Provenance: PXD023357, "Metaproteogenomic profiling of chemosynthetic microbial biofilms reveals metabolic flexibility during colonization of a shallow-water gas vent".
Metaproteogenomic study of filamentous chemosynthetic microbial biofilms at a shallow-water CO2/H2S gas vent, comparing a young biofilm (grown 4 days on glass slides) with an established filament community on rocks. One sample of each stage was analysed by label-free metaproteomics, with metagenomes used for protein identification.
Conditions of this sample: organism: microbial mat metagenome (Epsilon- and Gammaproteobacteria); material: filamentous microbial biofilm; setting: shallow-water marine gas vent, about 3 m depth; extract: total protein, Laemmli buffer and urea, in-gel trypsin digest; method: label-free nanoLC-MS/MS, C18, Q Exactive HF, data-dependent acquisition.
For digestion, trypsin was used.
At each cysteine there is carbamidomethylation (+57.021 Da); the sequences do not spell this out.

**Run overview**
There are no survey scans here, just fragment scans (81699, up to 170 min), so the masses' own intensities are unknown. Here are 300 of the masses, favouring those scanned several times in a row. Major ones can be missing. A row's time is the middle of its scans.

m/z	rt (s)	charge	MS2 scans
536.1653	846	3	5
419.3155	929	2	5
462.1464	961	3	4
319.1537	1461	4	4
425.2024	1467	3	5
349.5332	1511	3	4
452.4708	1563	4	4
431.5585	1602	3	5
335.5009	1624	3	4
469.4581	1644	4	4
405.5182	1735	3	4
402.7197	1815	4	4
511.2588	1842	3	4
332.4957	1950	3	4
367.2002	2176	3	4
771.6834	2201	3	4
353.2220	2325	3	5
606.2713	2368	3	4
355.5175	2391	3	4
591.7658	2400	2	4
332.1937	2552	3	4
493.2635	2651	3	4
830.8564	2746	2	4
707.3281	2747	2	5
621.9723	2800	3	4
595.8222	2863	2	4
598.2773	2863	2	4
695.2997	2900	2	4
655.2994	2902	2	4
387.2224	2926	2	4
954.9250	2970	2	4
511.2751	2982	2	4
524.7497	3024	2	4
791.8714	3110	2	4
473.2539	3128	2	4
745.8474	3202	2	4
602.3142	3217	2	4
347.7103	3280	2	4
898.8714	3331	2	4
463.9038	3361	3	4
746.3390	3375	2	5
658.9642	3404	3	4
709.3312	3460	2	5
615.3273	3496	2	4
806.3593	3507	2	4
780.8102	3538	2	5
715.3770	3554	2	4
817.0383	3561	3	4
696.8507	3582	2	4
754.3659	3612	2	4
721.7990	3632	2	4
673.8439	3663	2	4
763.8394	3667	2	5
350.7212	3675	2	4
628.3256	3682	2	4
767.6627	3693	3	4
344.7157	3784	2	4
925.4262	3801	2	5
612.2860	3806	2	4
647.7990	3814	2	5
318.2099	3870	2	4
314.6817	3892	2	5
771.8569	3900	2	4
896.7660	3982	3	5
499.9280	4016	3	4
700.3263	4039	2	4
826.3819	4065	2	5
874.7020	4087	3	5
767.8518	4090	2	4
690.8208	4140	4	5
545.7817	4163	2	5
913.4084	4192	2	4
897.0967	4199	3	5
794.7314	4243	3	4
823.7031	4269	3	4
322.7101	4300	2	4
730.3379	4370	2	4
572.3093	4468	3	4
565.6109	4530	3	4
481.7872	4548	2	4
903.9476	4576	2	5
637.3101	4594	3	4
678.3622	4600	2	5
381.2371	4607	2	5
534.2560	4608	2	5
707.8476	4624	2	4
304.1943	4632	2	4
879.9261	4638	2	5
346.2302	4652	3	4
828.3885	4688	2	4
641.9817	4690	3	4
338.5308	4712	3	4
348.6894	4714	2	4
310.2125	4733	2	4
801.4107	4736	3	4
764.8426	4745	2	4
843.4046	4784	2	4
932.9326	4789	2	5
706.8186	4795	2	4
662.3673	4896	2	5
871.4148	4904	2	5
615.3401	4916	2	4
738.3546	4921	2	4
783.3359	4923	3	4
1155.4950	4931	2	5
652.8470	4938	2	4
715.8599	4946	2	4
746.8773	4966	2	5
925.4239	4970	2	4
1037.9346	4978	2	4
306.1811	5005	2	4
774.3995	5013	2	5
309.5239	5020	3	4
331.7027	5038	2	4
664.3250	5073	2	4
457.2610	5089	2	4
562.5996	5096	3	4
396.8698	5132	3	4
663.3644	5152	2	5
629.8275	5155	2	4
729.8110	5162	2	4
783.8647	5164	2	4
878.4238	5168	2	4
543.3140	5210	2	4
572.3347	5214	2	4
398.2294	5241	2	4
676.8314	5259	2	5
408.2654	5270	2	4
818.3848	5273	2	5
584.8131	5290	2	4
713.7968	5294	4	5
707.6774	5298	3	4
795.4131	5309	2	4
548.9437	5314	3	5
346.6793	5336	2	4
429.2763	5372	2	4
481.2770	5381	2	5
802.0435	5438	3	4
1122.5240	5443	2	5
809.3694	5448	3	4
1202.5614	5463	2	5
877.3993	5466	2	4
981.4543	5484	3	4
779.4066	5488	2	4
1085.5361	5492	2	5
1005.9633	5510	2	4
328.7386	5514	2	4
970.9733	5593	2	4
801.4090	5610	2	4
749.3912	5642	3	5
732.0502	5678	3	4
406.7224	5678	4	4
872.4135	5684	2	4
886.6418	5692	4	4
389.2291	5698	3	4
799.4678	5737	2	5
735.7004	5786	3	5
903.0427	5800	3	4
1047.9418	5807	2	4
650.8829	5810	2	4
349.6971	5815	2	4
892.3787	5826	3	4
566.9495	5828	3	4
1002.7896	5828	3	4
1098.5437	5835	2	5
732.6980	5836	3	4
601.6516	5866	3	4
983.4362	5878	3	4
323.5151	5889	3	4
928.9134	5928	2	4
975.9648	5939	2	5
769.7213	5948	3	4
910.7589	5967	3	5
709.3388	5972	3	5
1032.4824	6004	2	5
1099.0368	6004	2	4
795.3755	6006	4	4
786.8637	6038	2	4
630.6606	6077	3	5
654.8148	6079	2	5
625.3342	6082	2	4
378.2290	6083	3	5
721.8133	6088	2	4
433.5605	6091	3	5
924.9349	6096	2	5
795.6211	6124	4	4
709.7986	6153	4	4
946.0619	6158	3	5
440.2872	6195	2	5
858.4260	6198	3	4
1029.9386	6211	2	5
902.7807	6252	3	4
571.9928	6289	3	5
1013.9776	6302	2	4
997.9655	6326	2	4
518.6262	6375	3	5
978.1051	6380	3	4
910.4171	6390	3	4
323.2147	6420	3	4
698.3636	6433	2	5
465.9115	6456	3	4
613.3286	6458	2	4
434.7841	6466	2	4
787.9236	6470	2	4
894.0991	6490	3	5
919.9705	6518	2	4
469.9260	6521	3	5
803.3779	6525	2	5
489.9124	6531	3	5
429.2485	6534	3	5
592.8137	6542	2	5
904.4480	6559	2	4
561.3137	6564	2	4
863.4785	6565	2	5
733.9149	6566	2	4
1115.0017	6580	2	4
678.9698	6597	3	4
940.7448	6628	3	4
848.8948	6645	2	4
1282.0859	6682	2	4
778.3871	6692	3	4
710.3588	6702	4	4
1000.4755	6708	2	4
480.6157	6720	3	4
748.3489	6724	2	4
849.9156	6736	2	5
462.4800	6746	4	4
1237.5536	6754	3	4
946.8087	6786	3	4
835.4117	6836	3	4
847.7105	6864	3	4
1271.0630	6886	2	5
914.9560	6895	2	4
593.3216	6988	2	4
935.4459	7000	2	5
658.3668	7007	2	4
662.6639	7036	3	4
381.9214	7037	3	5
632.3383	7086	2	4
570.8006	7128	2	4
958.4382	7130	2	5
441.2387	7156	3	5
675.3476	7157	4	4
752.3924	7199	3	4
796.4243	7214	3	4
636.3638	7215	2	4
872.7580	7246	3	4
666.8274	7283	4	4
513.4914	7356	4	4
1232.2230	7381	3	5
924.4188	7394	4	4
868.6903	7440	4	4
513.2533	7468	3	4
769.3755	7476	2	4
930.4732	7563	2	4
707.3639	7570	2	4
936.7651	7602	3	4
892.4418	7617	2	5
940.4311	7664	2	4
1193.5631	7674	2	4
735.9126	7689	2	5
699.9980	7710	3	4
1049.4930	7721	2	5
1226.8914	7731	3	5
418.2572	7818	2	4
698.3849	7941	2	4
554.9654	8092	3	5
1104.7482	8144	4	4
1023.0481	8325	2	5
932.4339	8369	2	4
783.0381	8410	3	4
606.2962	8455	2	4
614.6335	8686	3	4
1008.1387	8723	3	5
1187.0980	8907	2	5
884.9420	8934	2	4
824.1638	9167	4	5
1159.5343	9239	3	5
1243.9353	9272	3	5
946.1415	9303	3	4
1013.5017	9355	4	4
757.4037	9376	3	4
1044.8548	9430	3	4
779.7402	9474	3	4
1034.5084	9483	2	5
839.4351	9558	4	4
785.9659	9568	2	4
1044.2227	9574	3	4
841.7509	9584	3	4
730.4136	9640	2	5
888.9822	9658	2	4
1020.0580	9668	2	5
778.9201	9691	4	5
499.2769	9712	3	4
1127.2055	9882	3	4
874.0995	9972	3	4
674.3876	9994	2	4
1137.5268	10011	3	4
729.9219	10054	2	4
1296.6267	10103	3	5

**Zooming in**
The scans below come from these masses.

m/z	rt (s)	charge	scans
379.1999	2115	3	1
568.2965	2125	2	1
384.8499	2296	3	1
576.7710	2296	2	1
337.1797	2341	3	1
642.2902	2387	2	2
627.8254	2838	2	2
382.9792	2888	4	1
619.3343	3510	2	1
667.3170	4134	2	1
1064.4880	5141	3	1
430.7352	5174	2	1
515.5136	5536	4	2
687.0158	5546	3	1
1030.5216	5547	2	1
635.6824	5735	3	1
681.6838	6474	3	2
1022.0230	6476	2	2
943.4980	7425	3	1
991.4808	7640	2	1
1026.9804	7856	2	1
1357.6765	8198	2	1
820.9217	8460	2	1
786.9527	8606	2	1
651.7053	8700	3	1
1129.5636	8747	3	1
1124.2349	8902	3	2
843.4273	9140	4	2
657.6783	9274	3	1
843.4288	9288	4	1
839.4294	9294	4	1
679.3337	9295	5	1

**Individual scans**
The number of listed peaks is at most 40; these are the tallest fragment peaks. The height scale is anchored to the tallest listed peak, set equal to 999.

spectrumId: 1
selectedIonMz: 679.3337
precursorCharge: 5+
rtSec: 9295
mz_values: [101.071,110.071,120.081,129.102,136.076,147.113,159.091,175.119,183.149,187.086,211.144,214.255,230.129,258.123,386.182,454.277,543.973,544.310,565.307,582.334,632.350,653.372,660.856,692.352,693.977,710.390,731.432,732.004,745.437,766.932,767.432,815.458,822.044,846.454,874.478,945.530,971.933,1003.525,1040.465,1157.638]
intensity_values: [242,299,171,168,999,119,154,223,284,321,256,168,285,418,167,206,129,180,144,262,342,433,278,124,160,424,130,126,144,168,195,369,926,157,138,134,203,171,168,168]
Suggested sequence: ASVDMAIAYPITPQSEVMHLVGDIYAQGHIK, carrying a potassium ion in place of a proton (+37.956 Da) at an undetermined site
Assignment confidence: 40%
Competing matches: none found
Explained peaks:
  101.07 Q immonium
  110.07 H immonium
  129.10 y1-18
  136.08 Y immonium
  147.11 y1
  454.28 y4
  565.31 y5-17
  582.33 y5
  653.37 y6
  1040.47 b19^2

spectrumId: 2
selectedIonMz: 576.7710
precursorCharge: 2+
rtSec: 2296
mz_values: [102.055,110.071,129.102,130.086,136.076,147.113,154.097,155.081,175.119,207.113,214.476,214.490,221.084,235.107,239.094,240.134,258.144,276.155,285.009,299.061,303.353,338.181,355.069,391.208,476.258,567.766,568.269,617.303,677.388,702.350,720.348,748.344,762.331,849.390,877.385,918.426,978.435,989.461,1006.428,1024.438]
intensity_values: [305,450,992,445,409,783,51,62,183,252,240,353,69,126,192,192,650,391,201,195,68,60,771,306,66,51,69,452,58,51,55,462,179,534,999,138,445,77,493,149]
Suggested sequence: YARPEMEEK
Assignment confidence: 99%
Competing matches: none found
Explained peaks:
  102.06 E immonium
  129.10 y1-18
  130.09 y1-17
  136.08 Y immonium
  147.11 y1
  207.11 a2
  235.11 b2
  258.14 y2-18
  276.16 y2
  391.21 b3
  567.77 prec-18^2
  568.27 prec-18^2 iso1
  617.30 b5
  720.35 a6
  748.34 b6
  762.33 y6
  849.39 a7
  877.39 b7
  918.43 y7
  978.44 a8
  989.46 y8
  1006.43 b8

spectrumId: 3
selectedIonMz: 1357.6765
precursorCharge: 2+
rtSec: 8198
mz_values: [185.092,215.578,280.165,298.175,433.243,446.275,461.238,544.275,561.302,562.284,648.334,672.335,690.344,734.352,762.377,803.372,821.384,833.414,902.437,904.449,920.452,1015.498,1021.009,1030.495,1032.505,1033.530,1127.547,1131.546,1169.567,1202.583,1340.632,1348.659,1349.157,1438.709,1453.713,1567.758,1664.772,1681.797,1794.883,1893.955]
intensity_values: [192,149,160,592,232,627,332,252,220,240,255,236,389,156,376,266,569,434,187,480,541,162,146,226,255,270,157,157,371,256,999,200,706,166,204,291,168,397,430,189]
Suggested sequence: SPLYTQMVLNNVGQYAATPGSDFLK
Assignment confidence: 90%
Competing matches: none found
Explained peaks:
  185.09 b2
  280.17 b3-18
  298.18 b3
  433.24 a4
  461.24 b4
  544.28 b5-18
  562.28 b5
  648.33 y6-18
  672.34 b6-18
  690.34 b6
  734.35 internal-PLYTQM
  803.37 b7-18
  821.38 b7
  902.44 b8-18
  920.45 b8
  1033.53 b9
  1127.55 y21^2
  1169.57 y11
  1348.66 prec-18^2
  1349.16 prec-17^2
  1453.71 y14
  1567.76 y15
  1664.77 y16-17
  1681.80 y16
  1794.88 y17
  1893.96 y18

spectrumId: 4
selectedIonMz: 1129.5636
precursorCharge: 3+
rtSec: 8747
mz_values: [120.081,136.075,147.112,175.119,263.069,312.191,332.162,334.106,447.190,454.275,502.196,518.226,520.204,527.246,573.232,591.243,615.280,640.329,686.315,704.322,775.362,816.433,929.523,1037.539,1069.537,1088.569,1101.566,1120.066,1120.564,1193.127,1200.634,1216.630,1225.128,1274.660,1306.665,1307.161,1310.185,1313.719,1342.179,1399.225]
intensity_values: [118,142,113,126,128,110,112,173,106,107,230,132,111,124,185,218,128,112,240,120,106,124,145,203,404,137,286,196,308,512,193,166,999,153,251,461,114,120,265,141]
Suggested sequence: ASVDM(ox)AIAYPITPQSEVM(ox)HLVGDIYAQGHIK
Assignment confidence: 90%
Competing matches: none found
Explained peaks:
  136.08 Y immonium
  147.11 y1
  263.07 internal-DM(ox)
  312.19 internal-PIT
  332.16 internal-M(ox)AI
  334.11 internal-DM(ox)A
  447.19 internal-DM(ox)AI
  454.28 y4
  502.20 b5-18
  520.20 b5
  527.25 b6-64
  573.23 b6-18
  591.24 b6
  640.33 b7-64
  686.32 b7-18
  704.32 b7
  775.36 b8
  816.43 y7
  929.52 y8
  1037.54 y19-64^2
  1069.54 y19^2
  1101.57 y10
  1120.07 y20^2
  1120.56 y20^2 iso1
  1193.13 y22-64^2
  1200.63 y11
  1225.13 y22^2
  1274.66 y23-64^2
  1306.67 y23^2
  1307.16 y23^2 iso1
  1310.19 y24-64^2
  1313.72 y12
  1342.18 y24^2

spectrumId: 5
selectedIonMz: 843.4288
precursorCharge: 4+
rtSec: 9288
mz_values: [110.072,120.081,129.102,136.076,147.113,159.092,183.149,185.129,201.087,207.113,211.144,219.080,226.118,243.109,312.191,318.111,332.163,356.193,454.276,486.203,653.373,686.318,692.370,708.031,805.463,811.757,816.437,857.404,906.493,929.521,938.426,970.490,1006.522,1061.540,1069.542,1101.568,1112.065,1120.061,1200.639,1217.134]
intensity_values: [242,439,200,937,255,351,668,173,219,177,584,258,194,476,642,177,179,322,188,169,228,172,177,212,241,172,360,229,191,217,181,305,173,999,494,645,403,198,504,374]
Relative to scan 4, the neutral mass is about 15.98 Da lighter. The peaks in common include that scan's y1, y4, y7, y8, y10 and y11. Shifted by that mass, divided by the ion's charge: that scan's y19^2 to 1061.54, y20^2 to 1112.07, y22^2 to 1217.13.
Suggested sequence: ASVDM(ox)AIAYPITPQSEVMHLVGDIYAQGHIK
Assignment confidence: 90%
Competing matches: none found
Explained peaks:
  110.07 H immonium
  129.10 y1-18
  136.08 Y immonium
  147.11 y1
  183.15 internal-PI-28
  185.13 internal-AI
  211.14 internal-PI
  219.08 internal-M(ox)A
  226.12 internal-PQ
  312.19 internal-PIT
  332.16 internal-M(ox)AI
  454.28 y4
  653.37 y6
  686.32 b7-18
  708.03 y19^3
  811.76 y22^3
  816.44 y7
  929.52 y8
  938.43 b9
  1061.54 y19^2
  1101.57 y10
  1112.07 y20^2
  1200.64 y11
  1217.13 y22^2

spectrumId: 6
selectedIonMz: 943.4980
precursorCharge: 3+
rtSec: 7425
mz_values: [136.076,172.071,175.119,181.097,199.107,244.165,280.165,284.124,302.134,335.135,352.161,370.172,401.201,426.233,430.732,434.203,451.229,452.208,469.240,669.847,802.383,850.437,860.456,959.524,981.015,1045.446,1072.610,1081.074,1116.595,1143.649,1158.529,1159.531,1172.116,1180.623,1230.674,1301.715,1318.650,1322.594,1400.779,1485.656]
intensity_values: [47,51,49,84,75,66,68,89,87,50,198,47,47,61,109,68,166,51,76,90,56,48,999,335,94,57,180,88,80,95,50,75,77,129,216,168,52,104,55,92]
Suggested sequence: GNPTVQATVSLSDGTVASAIVPSGASTGKR
Assignment confidence: 90%
Competing matches: none found
Explained peaks:
  172.07 b2
  175.12 y1
  181.10 internal-PT-18
  199.11 internal-PT
  352.16 b4-18
  370.17 b4
  426.23 internal-PTVQ
  430.73 y9^2
  451.23 b5-18
  452.21 b5-17
  469.24 b5
  850.44 b9-18
  860.46 y9
  959.52 y10
  981.02 y21^2
  1072.61 y11
  1081.07 y23^2
  1116.60 y24^2
  1143.65 y12
  1172.12 y25-17^2
  1180.62 y25^2
  1230.67 y13
  1301.72 y14
  1400.78 y15

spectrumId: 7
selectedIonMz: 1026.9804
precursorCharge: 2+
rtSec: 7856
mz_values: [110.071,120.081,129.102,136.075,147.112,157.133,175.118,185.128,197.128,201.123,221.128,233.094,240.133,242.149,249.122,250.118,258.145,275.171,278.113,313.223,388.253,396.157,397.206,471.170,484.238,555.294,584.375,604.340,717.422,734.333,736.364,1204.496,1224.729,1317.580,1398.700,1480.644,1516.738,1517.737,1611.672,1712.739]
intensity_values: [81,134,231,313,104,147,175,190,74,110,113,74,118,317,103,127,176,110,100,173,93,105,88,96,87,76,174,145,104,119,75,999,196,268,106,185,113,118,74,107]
Suggested sequence: ALGVTMYLPEEDSYSYSK
Assignment confidence: 99%
Competing matches: none found
Explained peaks:
  129.10 y1-18
  136.08 Y immonium
  147.11 y1
  157.13 a2
  185.13 b2
  201.12 internal-VT
  233.09 internal-TM
  240.13 internal-GVT-18
  242.15 b3
  258.15 internal-GVT
  396.16 internal-TMY
  397.21 y3
  471.17 internal-PEED
  484.24 y4
  555.29 b6-18
  734.33 y6
  736.36 b7
  1204.50 y10
  1317.58 y11
  1480.64 y12
  1611.67 y13
  1712.74 y14

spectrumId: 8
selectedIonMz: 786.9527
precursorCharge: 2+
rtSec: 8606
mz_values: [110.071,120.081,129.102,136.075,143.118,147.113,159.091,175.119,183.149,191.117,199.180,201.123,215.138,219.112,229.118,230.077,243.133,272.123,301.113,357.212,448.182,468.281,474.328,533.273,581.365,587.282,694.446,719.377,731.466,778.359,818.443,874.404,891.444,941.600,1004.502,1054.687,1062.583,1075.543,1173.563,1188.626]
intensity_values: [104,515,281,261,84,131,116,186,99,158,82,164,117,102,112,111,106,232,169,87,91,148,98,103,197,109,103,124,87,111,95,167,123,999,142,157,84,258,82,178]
Suggested sequence: AFNDALPLTGVILTK
Assignment confidence: 99%
Competing matches: none found
Explained peaks:
  120.08 F immonium
  129.10 y1-18
  147.11 y1
  191.12 a2
  219.11 b2
  301.11 internal-NDA
  448.18 b4
  468.28 internal-PLTGV
  474.33 y4
  581.37 internal-PLTGVI
  731.47 y7
  941.60 y9
  1054.69 y10

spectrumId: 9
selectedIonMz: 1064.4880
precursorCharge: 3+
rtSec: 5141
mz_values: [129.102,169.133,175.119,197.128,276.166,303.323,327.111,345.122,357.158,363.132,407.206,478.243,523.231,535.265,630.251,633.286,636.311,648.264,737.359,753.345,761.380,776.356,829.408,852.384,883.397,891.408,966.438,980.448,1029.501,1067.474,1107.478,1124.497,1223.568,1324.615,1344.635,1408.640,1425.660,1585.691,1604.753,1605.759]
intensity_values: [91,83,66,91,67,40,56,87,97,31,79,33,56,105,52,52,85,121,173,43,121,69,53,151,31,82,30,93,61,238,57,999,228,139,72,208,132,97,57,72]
Suggested sequence: unidentified
Several fragments fit a peptide of similar m/z: ASGM(ox)EGVKPGVYSEPVCTTVGSQDTTGAMTR, charge 3, m/z 1063.82; its peaks: y1 175.12, y2 276.17, b4 363.13, y3 407.21, y4 478.24, y5 535.27, y6 636.31, b7 648.26, y7 737.36, b8 776.36, y8 852.38, y9 980.45, b11 1029.50, y10 1067.47, y11 1124.50, y12 1223.57, y13 1324.62, b14 1408.64, y14 1425.66, y15 1585.69, b16 1604.75

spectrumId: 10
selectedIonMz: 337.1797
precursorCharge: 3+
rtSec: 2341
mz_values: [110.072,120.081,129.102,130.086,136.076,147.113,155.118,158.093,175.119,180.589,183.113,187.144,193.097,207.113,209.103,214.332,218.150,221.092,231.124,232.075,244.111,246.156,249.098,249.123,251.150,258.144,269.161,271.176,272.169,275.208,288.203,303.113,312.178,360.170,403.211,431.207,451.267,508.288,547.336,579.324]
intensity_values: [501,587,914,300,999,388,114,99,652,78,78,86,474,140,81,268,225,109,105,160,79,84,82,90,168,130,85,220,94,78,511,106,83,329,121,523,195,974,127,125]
Suggested sequence: KACAAGYIR
Assignment confidence: 99%
Competing matches: none found
Explained peaks:
  136.08 Y immonium
  158.09 y1-17
  175.12 y1
  180.59 b3^2
  183.11 b2-17
  193.10 internal-GY-28
  221.09 internal-GY
  232.08 internal-AC
  271.18 y2-17
  288.20 y2
  303.11 internal-ACA
  360.17 b3
  403.21 a4
  431.21 b4
  451.27 y3
  508.29 y4
  579.32 y5

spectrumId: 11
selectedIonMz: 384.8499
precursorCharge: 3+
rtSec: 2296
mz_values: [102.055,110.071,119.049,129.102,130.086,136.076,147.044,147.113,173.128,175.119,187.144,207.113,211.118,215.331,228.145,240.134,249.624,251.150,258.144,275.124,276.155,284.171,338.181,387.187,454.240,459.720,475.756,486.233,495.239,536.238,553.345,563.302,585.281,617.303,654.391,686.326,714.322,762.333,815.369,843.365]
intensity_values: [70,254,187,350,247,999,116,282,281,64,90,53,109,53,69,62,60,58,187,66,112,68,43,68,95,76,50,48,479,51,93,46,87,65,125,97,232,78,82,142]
The same neutral mass as scan 2, in a different charge state and at about the same time. Shared peaks include scan 2's b5, y1, y2 and y6.
Suggested sequence: YARPEMEEK
Assignment confidence: 99%
Competing matches: none found
Explained peaks:
  102.06 E immonium
  129.10 y1-18
  130.09 y1-17
  136.08 Y immonium
  147.11 y1
  207.11 a2
  228.15 internal-AR
  258.14 y2-18
  276.16 y2
  387.19 y3-18
  454.24 internal-ARPE
  459.72 y7^2
  486.23 y8-18^2
  495.24 y8^2
  536.24 y4
  617.30 b5
  762.33 y6

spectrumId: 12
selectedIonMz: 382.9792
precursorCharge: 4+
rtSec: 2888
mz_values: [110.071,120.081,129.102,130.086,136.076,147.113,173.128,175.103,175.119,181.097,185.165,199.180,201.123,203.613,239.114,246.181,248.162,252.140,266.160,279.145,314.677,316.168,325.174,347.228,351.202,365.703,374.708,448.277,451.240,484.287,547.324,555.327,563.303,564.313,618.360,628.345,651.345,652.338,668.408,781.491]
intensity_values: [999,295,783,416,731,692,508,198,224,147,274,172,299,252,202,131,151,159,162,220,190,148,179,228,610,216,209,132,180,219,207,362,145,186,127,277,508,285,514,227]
Suggested sequence: HKGQPTVILAHTVK
Assignment confidence: 99%
Competing matches: none found
Explained peaks:
  110.07 H immonium
  129.10 y1-18
  130.09 y1-17
  147.11 y1
  173.13 internal-TV-28
  201.12 internal-TV
  239.11 internal-HT
  246.18 y2
  266.16 b2
  316.17 b6-18^2
  325.17 b6^2
  347.23 y3
  365.70 b7-18^2
  374.71 b7^2
  451.24 b4
  484.29 y4
  555.33 y5
  668.41 y6
  781.49 y7

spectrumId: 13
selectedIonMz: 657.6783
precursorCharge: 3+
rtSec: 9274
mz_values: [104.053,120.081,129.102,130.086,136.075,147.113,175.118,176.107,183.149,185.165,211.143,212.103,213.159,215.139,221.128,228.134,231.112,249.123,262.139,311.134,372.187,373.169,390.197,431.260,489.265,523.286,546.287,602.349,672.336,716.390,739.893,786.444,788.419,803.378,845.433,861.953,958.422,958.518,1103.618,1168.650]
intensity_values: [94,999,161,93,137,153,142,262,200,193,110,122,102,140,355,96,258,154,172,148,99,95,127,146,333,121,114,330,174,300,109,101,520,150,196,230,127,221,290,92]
Suggested sequence: EQAVLMMPILEGLDGVQK
Assignment confidence: 90%
Competing matches: none found
Explained peaks:
  104.05 M immonium
  129.10 y1-18
  130.09 y1-17
  147.11 y1
  311.13 b3-18
  431.26 y4
  523.29 b5-18
  546.29 y5
  672.34 b6
  716.39 y7
  803.38 b7
  845.43 y8
  958.52 y9
  1168.65 y11

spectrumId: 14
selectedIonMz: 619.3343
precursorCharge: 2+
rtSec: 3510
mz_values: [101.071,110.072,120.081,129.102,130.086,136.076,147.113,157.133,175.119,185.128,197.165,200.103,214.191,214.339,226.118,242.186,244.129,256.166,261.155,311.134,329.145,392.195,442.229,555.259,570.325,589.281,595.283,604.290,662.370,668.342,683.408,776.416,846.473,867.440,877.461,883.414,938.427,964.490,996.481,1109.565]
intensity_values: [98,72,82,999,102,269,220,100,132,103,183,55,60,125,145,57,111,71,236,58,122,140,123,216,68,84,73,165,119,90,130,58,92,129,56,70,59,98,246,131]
Suggested sequence: KIEAQIYMNK
Assignment confidence: 99%
Competing matches: none found
Explained peaks:
  101.07 Q immonium
  129.10 y1-18
  130.09 y1-17
  136.08 Y immonium
  147.11 y1
  200.10 internal-AQ
  214.19 a2
  242.19 b2
  244.13 y2-17
  261.16 y2
  311.13 internal-EAQ-18
  329.15 internal-EAQ
  392.20 y3
  442.23 internal-IEAQ
  555.26 y4
  570.33 b5
  668.34 y5
  683.41 b6
  846.47 b7
  867.44 y7
  996.48 y8
  1109.57 y9

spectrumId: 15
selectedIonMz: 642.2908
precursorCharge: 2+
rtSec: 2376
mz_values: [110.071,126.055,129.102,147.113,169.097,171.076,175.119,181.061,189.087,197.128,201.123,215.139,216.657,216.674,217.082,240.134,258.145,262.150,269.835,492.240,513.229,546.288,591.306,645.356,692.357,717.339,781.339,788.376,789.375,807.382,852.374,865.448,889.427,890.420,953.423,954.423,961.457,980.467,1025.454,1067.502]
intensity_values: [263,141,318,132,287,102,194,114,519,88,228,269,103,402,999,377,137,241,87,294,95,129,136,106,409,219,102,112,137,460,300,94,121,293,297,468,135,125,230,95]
Suggested sequence: SELTATEQEM(ox)K picked at isotope +1
Assignment confidence: 90%
Competing matches: none found
Explained peaks:
  129.10 y1-18
  147.11 y1
  189.09 a2
  217.08 b2
  717.34 y6-64
  781.34 y6
  788.38 y7-64
  789.38 y7-64 iso1
  852.37 y7
  889.43 y8-64
  953.42 y8
  954.42 y8 iso1

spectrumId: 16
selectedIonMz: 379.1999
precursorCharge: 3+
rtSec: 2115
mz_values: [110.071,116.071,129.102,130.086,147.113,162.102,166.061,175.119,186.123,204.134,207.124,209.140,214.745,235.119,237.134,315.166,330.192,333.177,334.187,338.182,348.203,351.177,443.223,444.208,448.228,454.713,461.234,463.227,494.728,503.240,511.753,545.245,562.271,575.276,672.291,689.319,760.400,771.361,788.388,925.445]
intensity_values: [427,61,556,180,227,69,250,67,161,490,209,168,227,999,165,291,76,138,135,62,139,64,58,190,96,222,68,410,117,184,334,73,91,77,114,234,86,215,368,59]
Suggested sequence: LPHVNNQEGK
Assignment confidence: 99%
Competing matches: none found
Explained peaks:
  110.07 H immonium
  129.10 y1-18
  130.09 y1-17
  147.11 y1
  186.12 y2-18
  204.13 y2
  207.12 internal-PH-28
  209.14 internal-HV-28
  235.12 internal-PH
  237.13 internal-HV
  315.17 y3-18
  330.19 b3-18
  333.18 y3
  334.19 internal-PHV
  338.18 b6^2
  348.20 b3
  351.18 internal-HVN
  443.22 y4-18
  444.21 y4-17
  448.23 internal-PHVN
  454.71 y8-17^2
  461.23 y4
  463.23 y8^2
  503.24 y9-17^2
  511.75 y9^2
  562.27 internal-PHVNN
  575.28 y5
  672.29 y6-17
  689.32 y6
  771.36 y7-17
  788.39 y7
  925.45 y8

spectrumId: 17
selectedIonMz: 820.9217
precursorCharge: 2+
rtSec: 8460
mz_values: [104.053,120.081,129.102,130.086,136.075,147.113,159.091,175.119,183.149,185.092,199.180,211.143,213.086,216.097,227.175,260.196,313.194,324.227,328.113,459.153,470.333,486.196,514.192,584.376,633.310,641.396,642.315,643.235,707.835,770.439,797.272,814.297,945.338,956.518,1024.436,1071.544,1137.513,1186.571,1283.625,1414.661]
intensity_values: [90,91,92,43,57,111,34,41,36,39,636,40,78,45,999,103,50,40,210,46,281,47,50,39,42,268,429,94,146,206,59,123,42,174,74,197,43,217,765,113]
Suggested sequence: ILMPDDWEGNPLLK
Assignment confidence: 99%
Competing matches: none found
Explained peaks:
  104.05 M immonium
  129.10 y1-18
  130.09 y1-17
  147.11 y1
  159.09 W immonium
  183.15 internal-PL-28
  185.09 internal-PD-28
  199.18 a2
  211.14 internal-PL
  213.09 internal-PD
  227.18 b2
  260.20 y2
  324.23 internal-PLL
  328.11 internal-PDD
  459.15 internal-MPDD
  470.33 y4
  514.19 internal-PDDW
  584.38 y5
  633.31 y11-18^2
  641.40 y6
  642.32 y11^2
  643.24 internal-PDDWE
  707.84 y12^2
  770.44 y7
  956.52 y8
  1071.54 y9
  1186.57 y10
  1283.63 y11
  1414.66 y12

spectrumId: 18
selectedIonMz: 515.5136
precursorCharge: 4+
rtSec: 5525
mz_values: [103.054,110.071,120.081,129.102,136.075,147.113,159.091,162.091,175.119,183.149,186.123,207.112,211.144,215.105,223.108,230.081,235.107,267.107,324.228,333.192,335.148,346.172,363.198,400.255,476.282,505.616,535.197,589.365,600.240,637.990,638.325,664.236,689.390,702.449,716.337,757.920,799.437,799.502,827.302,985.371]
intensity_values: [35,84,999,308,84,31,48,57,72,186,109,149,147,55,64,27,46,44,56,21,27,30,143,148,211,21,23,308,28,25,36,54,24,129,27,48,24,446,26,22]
Suggested sequence: FSYM(ox)HEYTGKPLLLSTR
Assignment confidence: 99%
Competing matches: none found
Explained peaks:
  110.07 H immonium
  120.08 F immonium
  136.08 Y immonium
  175.12 y1
  183.15 internal-PL-28
  186.12 internal-GK
  207.11 a2
  211.14 internal-PL
  235.11 b2
  267.11 internal-HE
  324.23 internal-PLL
  346.17 y3-17
  363.20 y3
  400.26 y7^2
  476.28 y4
  505.62 y13^3
  535.20 internal-SYM(ox)H
  589.37 y5
  637.99 y16^3
  638.33 y16^3 iso1
  689.39 y12^2
  702.45 y6
  757.92 y13^2
  799.50 y7

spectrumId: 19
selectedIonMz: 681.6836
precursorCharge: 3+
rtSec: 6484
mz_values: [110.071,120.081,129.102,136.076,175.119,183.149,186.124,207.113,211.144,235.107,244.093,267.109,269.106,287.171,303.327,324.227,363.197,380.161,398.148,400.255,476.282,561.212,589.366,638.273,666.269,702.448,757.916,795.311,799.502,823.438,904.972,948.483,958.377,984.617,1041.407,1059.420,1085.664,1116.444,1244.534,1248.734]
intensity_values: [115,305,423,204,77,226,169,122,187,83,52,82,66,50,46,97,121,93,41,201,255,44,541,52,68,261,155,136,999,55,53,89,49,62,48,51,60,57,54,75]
Compared with scan 18, the neutral mass is about 16.00 Da lighter. The peaks in common include scan 18's y1, y3, y4, y5, y6, y7, y7^2 and y13^2.
Suggested sequence: FSYMHEYTGKPLLLSTR
Assignment confidence: 99%
Competing matches: none found
Explained peaks:
  110.07 H immonium
  120.08 F immonium
  136.08 Y immonium
  175.12 y1
  183.15 internal-PL-28
  186.12 internal-GK
  207.11 a2
  211.14 internal-PL
  235.11 b2
  267.11 internal-HE
  269.11 internal-MH
  287.17 internal-TGK
  324.23 internal-PLL
  363.20 y3
  380.16 b3-18
  398.15 internal-MHE
  400.26 y7^2
  476.28 y4
  561.21 internal-YMHE
  589.37 y5
  638.27 a5
  666.27 b5
  702.45 y6
  757.92 y13^2
  795.31 b6
  799.50 y7
  823.44 y14^2
  904.97 y15^2
  948.48 y16^2
  958.38 b7
  984.62 y9
  1041.41 b8-18
  1059.42 b8
  1085.66 y10
  1116.44 b9
  1244.53 b10
  1248.73 y11

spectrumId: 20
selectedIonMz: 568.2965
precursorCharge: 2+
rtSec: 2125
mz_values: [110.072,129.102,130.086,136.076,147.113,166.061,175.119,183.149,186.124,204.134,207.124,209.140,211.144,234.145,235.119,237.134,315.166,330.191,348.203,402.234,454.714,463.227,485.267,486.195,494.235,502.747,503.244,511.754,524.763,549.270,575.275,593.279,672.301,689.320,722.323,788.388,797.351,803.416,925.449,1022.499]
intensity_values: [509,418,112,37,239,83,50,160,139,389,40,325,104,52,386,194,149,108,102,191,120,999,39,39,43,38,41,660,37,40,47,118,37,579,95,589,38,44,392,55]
The same neutral mass as scan 16, at another charge and at about the same time. Shared peaks include that scan's y1, y2, y5, y6, y7, y8, y8^2 and y9^2.
Suggested sequence: LPHVNNQEGK
Assignment confidence: 99%
Competing matches: none found
Explained peaks:
  110.07 H immonium
  129.10 y1-18
  130.09 y1-17
  147.11 y1
  183.15 a2
  186.12 y2-18
  204.13 y2
  207.12 internal-PH-28
  209.14 internal-HV-28
  211.14 b2
  235.12 internal-PH
  237.13 internal-HV
  315.17 y3-18
  330.19 b3-18
  348.20 b3
  454.71 y8-17^2
  463.23 y8^2
  486.20 internal-NNQE
  502.75 y9-18^2
  503.24 y9-17^2
  511.75 y9^2
  575.28 y5
  689.32 y6
  788.39 y7
  803.42 b7
  925.45 y8
  1022.50 y9

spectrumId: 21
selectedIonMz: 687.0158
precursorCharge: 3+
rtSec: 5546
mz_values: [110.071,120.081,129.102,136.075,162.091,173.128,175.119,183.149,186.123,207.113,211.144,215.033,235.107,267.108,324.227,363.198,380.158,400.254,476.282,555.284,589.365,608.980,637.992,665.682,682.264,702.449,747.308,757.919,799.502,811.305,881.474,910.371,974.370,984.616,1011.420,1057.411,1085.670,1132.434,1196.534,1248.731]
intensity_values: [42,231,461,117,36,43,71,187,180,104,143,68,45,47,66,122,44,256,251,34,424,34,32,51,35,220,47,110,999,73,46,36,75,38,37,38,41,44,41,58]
The same neutral mass as scan 18, in a different charge state and at about the same time. The peaks in common include scan 18's y3, y4, y5, y6, y7, y7^2, y13^2 and y16^3.
Suggested sequence: FSYM(ox)HEYTGKPLLLSTR
Assignment confidence: 99%
Competing matches: none found
Explained peaks:
  110.07 H immonium
  120.08 F immonium
  136.08 Y immonium
  175.12 y1
  183.15 internal-PL-28
  186.12 internal-GK
  207.11 a2
  211.14 internal-PL
  235.11 b2
  267.11 internal-HE
  324.23 internal-PLL
  363.20 y3
  380.16 b3-18
  400.25 y7^2
  476.28 y4
  589.37 y5
  608.98 y15^3
  637.99 y16^3
  665.68 prec-64^3
  682.26 b5
  702.45 y6
  747.31 b6-64
  757.92 y13^2
  799.50 y7
  811.31 b6
  910.37 b7-64
  974.37 b7
  984.62 y9
  1011.42 b8-64
  1057.41 b8-18
  1085.67 y10
  1132.43 b9
  1196.53 b10-64
  1248.73 y11

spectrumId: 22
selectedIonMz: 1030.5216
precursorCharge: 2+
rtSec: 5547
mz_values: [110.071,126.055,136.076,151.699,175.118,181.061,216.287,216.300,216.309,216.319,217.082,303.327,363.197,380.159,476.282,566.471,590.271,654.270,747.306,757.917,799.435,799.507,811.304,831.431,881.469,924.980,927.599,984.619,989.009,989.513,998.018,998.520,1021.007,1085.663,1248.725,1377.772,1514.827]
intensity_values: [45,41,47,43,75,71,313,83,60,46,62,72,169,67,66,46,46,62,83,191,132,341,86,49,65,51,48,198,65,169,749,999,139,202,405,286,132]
Suggested sequence: FSYM(ox)HEYTGKPLLLSTR picked at isotope +1
Assignment confidence: 99%
Competing matches: none found
Explained peaks:
  110.07 H immonium
  136.08 Y immonium
  175.12 y1
  363.20 y3
  380.16 b3-18
  476.28 y4
  747.31 b6-64
  757.92 y13^2
  799.44 y14-64^2
  799.51 y7
  811.30 b6
  831.43 y14^2
  927.60 y8
  984.62 y9
  998.02 prec-64^2
  998.52 prec-64^2 iso1
  1021.01 prec-18^2
  1085.66 y10
  1248.73 y11
  1377.77 y12
  1514.83 y13

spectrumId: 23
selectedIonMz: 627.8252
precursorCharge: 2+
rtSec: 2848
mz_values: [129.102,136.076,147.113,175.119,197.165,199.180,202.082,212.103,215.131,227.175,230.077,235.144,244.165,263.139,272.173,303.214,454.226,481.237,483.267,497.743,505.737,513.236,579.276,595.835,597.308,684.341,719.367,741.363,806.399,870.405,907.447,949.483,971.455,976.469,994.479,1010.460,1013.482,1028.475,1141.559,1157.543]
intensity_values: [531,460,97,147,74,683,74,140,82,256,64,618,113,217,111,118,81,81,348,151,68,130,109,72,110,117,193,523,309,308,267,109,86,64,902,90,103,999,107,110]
Suggested sequence: ILGGKYCGSTAK
Assignment confidence: 25%
Competing matches: none found
Explained peaks:
  129.10 y1-18
  136.08 Y immonium
  147.11 y1
  199.18 a2
  227.18 b2
  505.74 y10-18^2
  971.46 y9
  1010.46 y10-18
  1028.48 y10
  1141.56 y11

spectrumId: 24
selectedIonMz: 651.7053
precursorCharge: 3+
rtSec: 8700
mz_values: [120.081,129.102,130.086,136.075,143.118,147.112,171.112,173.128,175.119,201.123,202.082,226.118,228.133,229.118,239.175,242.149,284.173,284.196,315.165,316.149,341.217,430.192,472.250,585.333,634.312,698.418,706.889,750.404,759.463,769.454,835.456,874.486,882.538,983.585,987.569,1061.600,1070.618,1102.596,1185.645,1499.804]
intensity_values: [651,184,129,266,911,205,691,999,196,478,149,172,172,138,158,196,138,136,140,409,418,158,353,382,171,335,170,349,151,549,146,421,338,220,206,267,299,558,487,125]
Suggested sequence: AVIGISGGLDSTLALLSTHK
Assignment confidence: 99%
Competing matches: none found
Explained peaks:
  129.10 y1-18
  130.09 y1-17
  143.12 a2
  147.11 y1
  171.11 b2
  202.08 internal-SGG
  228.13 internal-GGL
  229.12 internal-LD
  284.17 y2
  284.20 b3
  315.17 internal-GISG
  341.22 b4
  472.25 y4
  585.33 y5
  698.42 y6
  706.89 y14^2
  750.40 y15^2
  769.45 y7
  835.46 y17^2
  882.54 y8
  983.59 y9
  1070.62 y10
  1185.65 y11
  1499.80 y15
Probable second peptide in the scan: SLDLDSIIAEVK, charge 2, m/z 651.86; its peaks: b2 201.12, b3 316.15, y7 759.46, y8 874.49, y9 987.57, y10 1102.60

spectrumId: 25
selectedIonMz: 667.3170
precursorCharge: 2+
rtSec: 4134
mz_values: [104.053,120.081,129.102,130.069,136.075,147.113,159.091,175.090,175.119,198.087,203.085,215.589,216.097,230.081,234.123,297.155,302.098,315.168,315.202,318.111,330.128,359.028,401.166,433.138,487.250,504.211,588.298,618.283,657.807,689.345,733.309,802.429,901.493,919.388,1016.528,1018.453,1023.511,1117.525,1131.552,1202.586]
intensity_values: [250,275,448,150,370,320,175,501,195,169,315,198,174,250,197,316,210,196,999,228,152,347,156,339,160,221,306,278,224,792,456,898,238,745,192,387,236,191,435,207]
Suggested sequence: MADDVLTTGDPAK
Assignment confidence: 99%
Competing matches: none found
Explained peaks:
  104.05 M immonium
  129.10 y1-18
  147.11 y1
  175.09 a2
  203.09 b2
  302.10 internal-ADD
  315.20 y3
  318.11 b3
  330.13 internal-DDV
  401.17 internal-ADDV
  433.14 b4
  487.25 y5
  588.30 y6
  689.35 y7
  802.43 y8
  901.49 y9
  1016.53 y10
  1131.55 y11
  1202.59 y12

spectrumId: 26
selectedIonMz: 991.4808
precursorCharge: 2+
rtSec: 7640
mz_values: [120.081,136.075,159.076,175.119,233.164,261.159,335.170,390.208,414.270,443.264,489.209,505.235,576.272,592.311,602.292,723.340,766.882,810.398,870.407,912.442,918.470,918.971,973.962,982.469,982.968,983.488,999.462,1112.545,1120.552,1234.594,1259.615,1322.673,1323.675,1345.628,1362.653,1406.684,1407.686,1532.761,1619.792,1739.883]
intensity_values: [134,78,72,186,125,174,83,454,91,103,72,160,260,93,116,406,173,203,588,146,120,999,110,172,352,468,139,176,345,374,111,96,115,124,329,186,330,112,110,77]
Suggested sequence: unidentified

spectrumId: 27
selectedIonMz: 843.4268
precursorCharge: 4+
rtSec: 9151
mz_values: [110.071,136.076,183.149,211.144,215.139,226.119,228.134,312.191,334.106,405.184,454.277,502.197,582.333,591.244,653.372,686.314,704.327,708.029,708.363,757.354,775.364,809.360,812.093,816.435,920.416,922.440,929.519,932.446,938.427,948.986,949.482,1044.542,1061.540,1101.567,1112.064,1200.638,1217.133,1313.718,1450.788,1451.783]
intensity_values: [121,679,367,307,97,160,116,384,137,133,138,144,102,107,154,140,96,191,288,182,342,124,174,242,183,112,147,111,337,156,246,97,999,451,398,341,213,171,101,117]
Same precursor as scan 5, but 2 min earlier. Shared peaks include that scan's y7, y8, y10, y11, y19^2, y19^3, y20^2 and y22^2.
Suggested sequence: ASVDM(ox)AIAYPITPQSEVMHLVGDIYAQGHIK
Assignment confidence: 99%
Competing matches: none found
Explained peaks:
  110.07 H immonium
  136.08 Y immonium
  183.15 internal-PI-28
  211.14 internal-PI
  215.14 internal-IT
  226.12 internal-PQ
  312.19 internal-PIT
  334.11 internal-DM(ox)A
  454.28 y4
  502.20 b5-18
  582.33 y5
  591.24 b6
  653.37 y6
  686.31 b7-18
  704.33 b7
  708.03 y19^3
  708.36 y19^3 iso1
  757.35 b8-18
  775.36 b8
  816.44 y7
  920.42 b9-18
  929.52 y8
  938.43 b9
  948.99 y17^2
  949.48 y17^2 iso1
  1044.54 y9
  1061.54 y19^2
  1101.57 y10
  1112.06 y20^2
  1200.64 y11
  1217.13 y22^2
  1313.72 y12
  1450.79 y13
  1451.78 y13 iso1

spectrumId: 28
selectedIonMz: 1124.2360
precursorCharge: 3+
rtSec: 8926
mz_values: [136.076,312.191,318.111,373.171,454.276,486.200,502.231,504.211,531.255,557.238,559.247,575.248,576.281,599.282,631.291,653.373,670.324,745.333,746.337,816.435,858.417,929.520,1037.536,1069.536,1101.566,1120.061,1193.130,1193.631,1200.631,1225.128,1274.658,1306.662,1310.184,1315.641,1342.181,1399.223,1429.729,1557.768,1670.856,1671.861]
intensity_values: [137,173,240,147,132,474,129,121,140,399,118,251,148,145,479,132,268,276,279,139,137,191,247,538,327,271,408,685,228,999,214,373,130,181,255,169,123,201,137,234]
The same neutral mass as scan 5, in a different charge state, but 6 min earlier. A modification may sit on another residue here, which would move the fragments between the two sites. The peaks in common include scan 5's y4, y6, y7, y8, y10 and y11.
Suggested sequence: ASVDMAIAYPITPQSEVM(ox)HLVGDIYAQGHIK
Assignment confidence: 90%
Competing matches: none found
Explained peaks:
  136.08 Y immonium
  312.19 internal-PIT
  318.11 internal-DMA
  373.17 b4
  454.28 y4
  486.20 b5-18
  504.21 b5
  557.24 b6-18
  575.25 b6
  653.37 y6
  670.32 b7-18
  816.44 y7
  929.52 y8
  1037.54 y19-64^2
  1069.54 y19^2
  1101.57 y10
  1120.06 y20^2
  1193.13 y22-64^2
  1193.63 y22-64^2 iso1
  1200.63 y11
  1225.13 y22^2
  1274.66 y23-64^2
  1306.66 y23^2
  1310.18 y24-64^2
  1342.18 y24^2

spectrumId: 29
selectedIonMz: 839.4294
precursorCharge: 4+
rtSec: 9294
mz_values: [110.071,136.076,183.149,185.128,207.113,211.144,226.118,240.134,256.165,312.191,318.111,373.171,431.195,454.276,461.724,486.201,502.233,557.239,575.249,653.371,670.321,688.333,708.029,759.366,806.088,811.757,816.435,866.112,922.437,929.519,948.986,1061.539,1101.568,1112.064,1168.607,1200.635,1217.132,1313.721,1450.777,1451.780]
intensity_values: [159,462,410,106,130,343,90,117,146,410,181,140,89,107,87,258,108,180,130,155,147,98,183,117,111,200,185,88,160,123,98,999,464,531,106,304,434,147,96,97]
Relative to scan 27, this peptide measures about 15.99 Da lighter. Recurring here: scan 27's y11, y12, y13, y17^2, y19^2, y19^3, y20^2 and y22^2. Shifted by that mass: that scan's b6 to 575.25, b7 to 688.33, b8 to 759.37, b9 to 922.44.
Suggested sequence: ASVDMAIAYPITPQSEVMHLVGDIYAQGHIK
Assignment confidence: 99%
Competing matches: none found
Explained peaks:
  110.07 H immonium
  136.08 Y immonium
  183.15 internal-PI-28
  185.13 internal-AI
  211.14 internal-PI
  226.12 internal-PQ
  240.13 b3-18
  256.17 internal-AIA
  312.19 internal-PIT
  318.11 internal-DMA
  373.17 b4
  431.20 internal-DMAI
  454.28 y4
  486.20 b5-18
  557.24 b6-18
  575.25 b6
  653.37 y6
  670.32 b7-18
  688.33 b7
  708.03 y19^3
  759.37 b8
  811.76 y22^3
  816.44 y7
  866.11 y23^3
  922.44 b9
  929.52 y8
  948.99 y17^2
  1061.54 y19^2
  1101.57 y10
  1112.06 y20^2
  1168.61 y21^2
  1200.64 y11
  1217.13 y22^2
  1313.72 y12
  1450.78 y13
  1451.78 y13 iso1

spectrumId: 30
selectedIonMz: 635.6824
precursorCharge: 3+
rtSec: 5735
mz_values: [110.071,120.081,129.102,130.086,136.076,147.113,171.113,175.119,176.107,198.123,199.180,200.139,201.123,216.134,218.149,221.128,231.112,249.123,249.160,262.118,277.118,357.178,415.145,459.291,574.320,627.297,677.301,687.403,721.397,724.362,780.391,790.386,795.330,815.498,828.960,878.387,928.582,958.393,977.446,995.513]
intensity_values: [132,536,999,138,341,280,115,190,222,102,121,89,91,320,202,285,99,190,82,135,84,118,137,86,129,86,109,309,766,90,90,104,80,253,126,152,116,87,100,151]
Suggested sequence: FTSKPSDDVLKIDQIAK
Assignment confidence: 99%
Competing matches: none found
Explained peaks:
  120.08 F immonium
  129.10 y1-18
  130.09 y1-17
  147.11 y1
  198.12 internal-SK-18
  200.14 y2-18
  201.12 y2-17
  216.13 internal-SK
  218.15 y2
  221.13 a2
  231.11 b2-18
  249.12 b2
  357.18 internal-IDQ
  415.15 internal-PSDD
  459.29 y4
  574.32 y5
  627.30 internal-PSDDVL
  687.40 y6
  721.40 y13^2
  815.50 y7
  828.96 y15^2
  878.39 b8
  928.58 y8

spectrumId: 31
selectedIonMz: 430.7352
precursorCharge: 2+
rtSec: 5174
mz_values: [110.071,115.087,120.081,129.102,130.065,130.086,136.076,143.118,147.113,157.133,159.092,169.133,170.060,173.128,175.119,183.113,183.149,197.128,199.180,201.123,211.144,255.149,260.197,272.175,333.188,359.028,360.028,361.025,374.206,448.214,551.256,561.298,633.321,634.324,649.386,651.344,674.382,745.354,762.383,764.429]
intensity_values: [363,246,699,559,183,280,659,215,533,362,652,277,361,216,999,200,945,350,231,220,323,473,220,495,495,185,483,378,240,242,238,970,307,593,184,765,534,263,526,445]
Suggested sequence: WLIDSAR
Assignment confidence: 90%
Competing matches: none found
Explained peaks:
  159.09 W immonium
  175.12 y1
  272.18 a2
  333.19 y3
  448.21 y4
  561.30 y5
  674.38 y6

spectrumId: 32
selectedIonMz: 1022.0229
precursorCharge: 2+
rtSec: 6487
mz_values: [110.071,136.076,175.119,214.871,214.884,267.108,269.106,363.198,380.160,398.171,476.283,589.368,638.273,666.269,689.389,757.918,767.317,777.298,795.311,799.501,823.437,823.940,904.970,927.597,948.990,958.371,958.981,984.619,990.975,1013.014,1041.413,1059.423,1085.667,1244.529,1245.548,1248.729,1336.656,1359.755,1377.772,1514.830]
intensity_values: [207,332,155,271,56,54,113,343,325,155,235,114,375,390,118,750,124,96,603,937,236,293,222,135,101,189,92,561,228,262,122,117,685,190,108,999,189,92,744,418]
The same neutral mass as scan 19, at another charge and at about the same time. Recurring here: that scan's y5, y7, y9, y10, y11, y13^2, y14^2 and y15^2.
Suggested sequence: FSYMHEYTGKPLLLSTR
Assignment confidence: 99%
Competing matches: none found
Explained peaks:
  110.07 H immonium
  136.08 Y immonium
  175.12 y1
  267.11 internal-HE
  269.11 internal-MH
  363.20 y3
  380.16 b3-18
  398.17 b3
  476.28 y4
  589.37 y5
  638.27 a5
  666.27 b5
  689.39 y12^2
  757.92 y13^2
  767.32 a6
  777.30 b6-18
  795.31 b6
  799.50 y7
  823.44 y14^2
  823.94 y14^2 iso1
  904.97 y15^2
  927.60 y8
  958.37 b7
  984.62 y9
  1013.01 prec-18^2
  1041.41 b8-18
  1059.42 b8
  1085.67 y10
  1244.53 b10
  1248.73 y11
  1359.76 y12-18
  1377.77 y12
  1514.83 y13

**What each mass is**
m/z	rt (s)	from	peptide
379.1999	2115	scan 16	LPHVNNQEGK
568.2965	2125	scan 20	LPHVNNQEGK
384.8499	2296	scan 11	YARPEMEEK
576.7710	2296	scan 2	YARPEMEEK
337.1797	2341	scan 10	KACAAGYIR
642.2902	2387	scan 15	SELTATEQEM(ox)K picked at isotope +1
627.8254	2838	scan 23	ILGGKYCGSTAK (only a guess)
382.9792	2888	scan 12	HKGQPTVILAHTVK
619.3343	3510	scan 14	KIEAQIYMNK
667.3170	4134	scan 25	MADDVLTTGDPAK
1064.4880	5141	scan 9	unknown
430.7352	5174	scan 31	WLIDSAR
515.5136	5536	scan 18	FSYM(ox)HEYTGKPLLLSTR
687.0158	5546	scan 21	FSYM(ox)HEYTGKPLLLSTR
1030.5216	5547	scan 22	FSYM(ox)HEYTGKPLLLSTR picked at isotope +1
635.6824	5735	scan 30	FTSKPSDDVLKIDQIAK
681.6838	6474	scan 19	FSYMHEYTGKPLLLSTR
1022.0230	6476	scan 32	FSYMHEYTGKPLLLSTR
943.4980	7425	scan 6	GNPTVQATVSLSDGTVASAIVPSGASTGKR
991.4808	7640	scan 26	unknown
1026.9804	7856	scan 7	ALGVTMYLPEEDSYSYSK
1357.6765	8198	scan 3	SPLYTQMVLNNVGQYAATPGSDFLK
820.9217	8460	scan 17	ILMPDDWEGNPLLK
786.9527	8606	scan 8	AFNDALPLTGVILTK
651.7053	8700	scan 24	AVIGISGGLDSTLALLSTHK
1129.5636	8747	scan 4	ASVDM(ox)AIAYPITPQSEVM(ox)HLVGDIYAQGHIK
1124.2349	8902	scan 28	ASVDMAIAYPITPQSEVM(ox)HLVGDIYAQGHIK
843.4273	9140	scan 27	ASVDM(ox)AIAYPITPQSEVMHLVGDIYAQGHIK
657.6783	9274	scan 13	EQAVLMMPILEGLDGVQK
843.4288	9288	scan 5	ASVDM(ox)AIAYPITPQSEVMHLVGDIYAQGHIK
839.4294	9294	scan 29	ASVDMAIAYPITPQSEVMHLVGDIYAQGHIK
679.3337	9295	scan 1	ASVDMAIAYPITPQSEVMHLVGDIYAQGHIK + a potassium ion in place of a proton (+37.956 Da) (site open) (only a guess)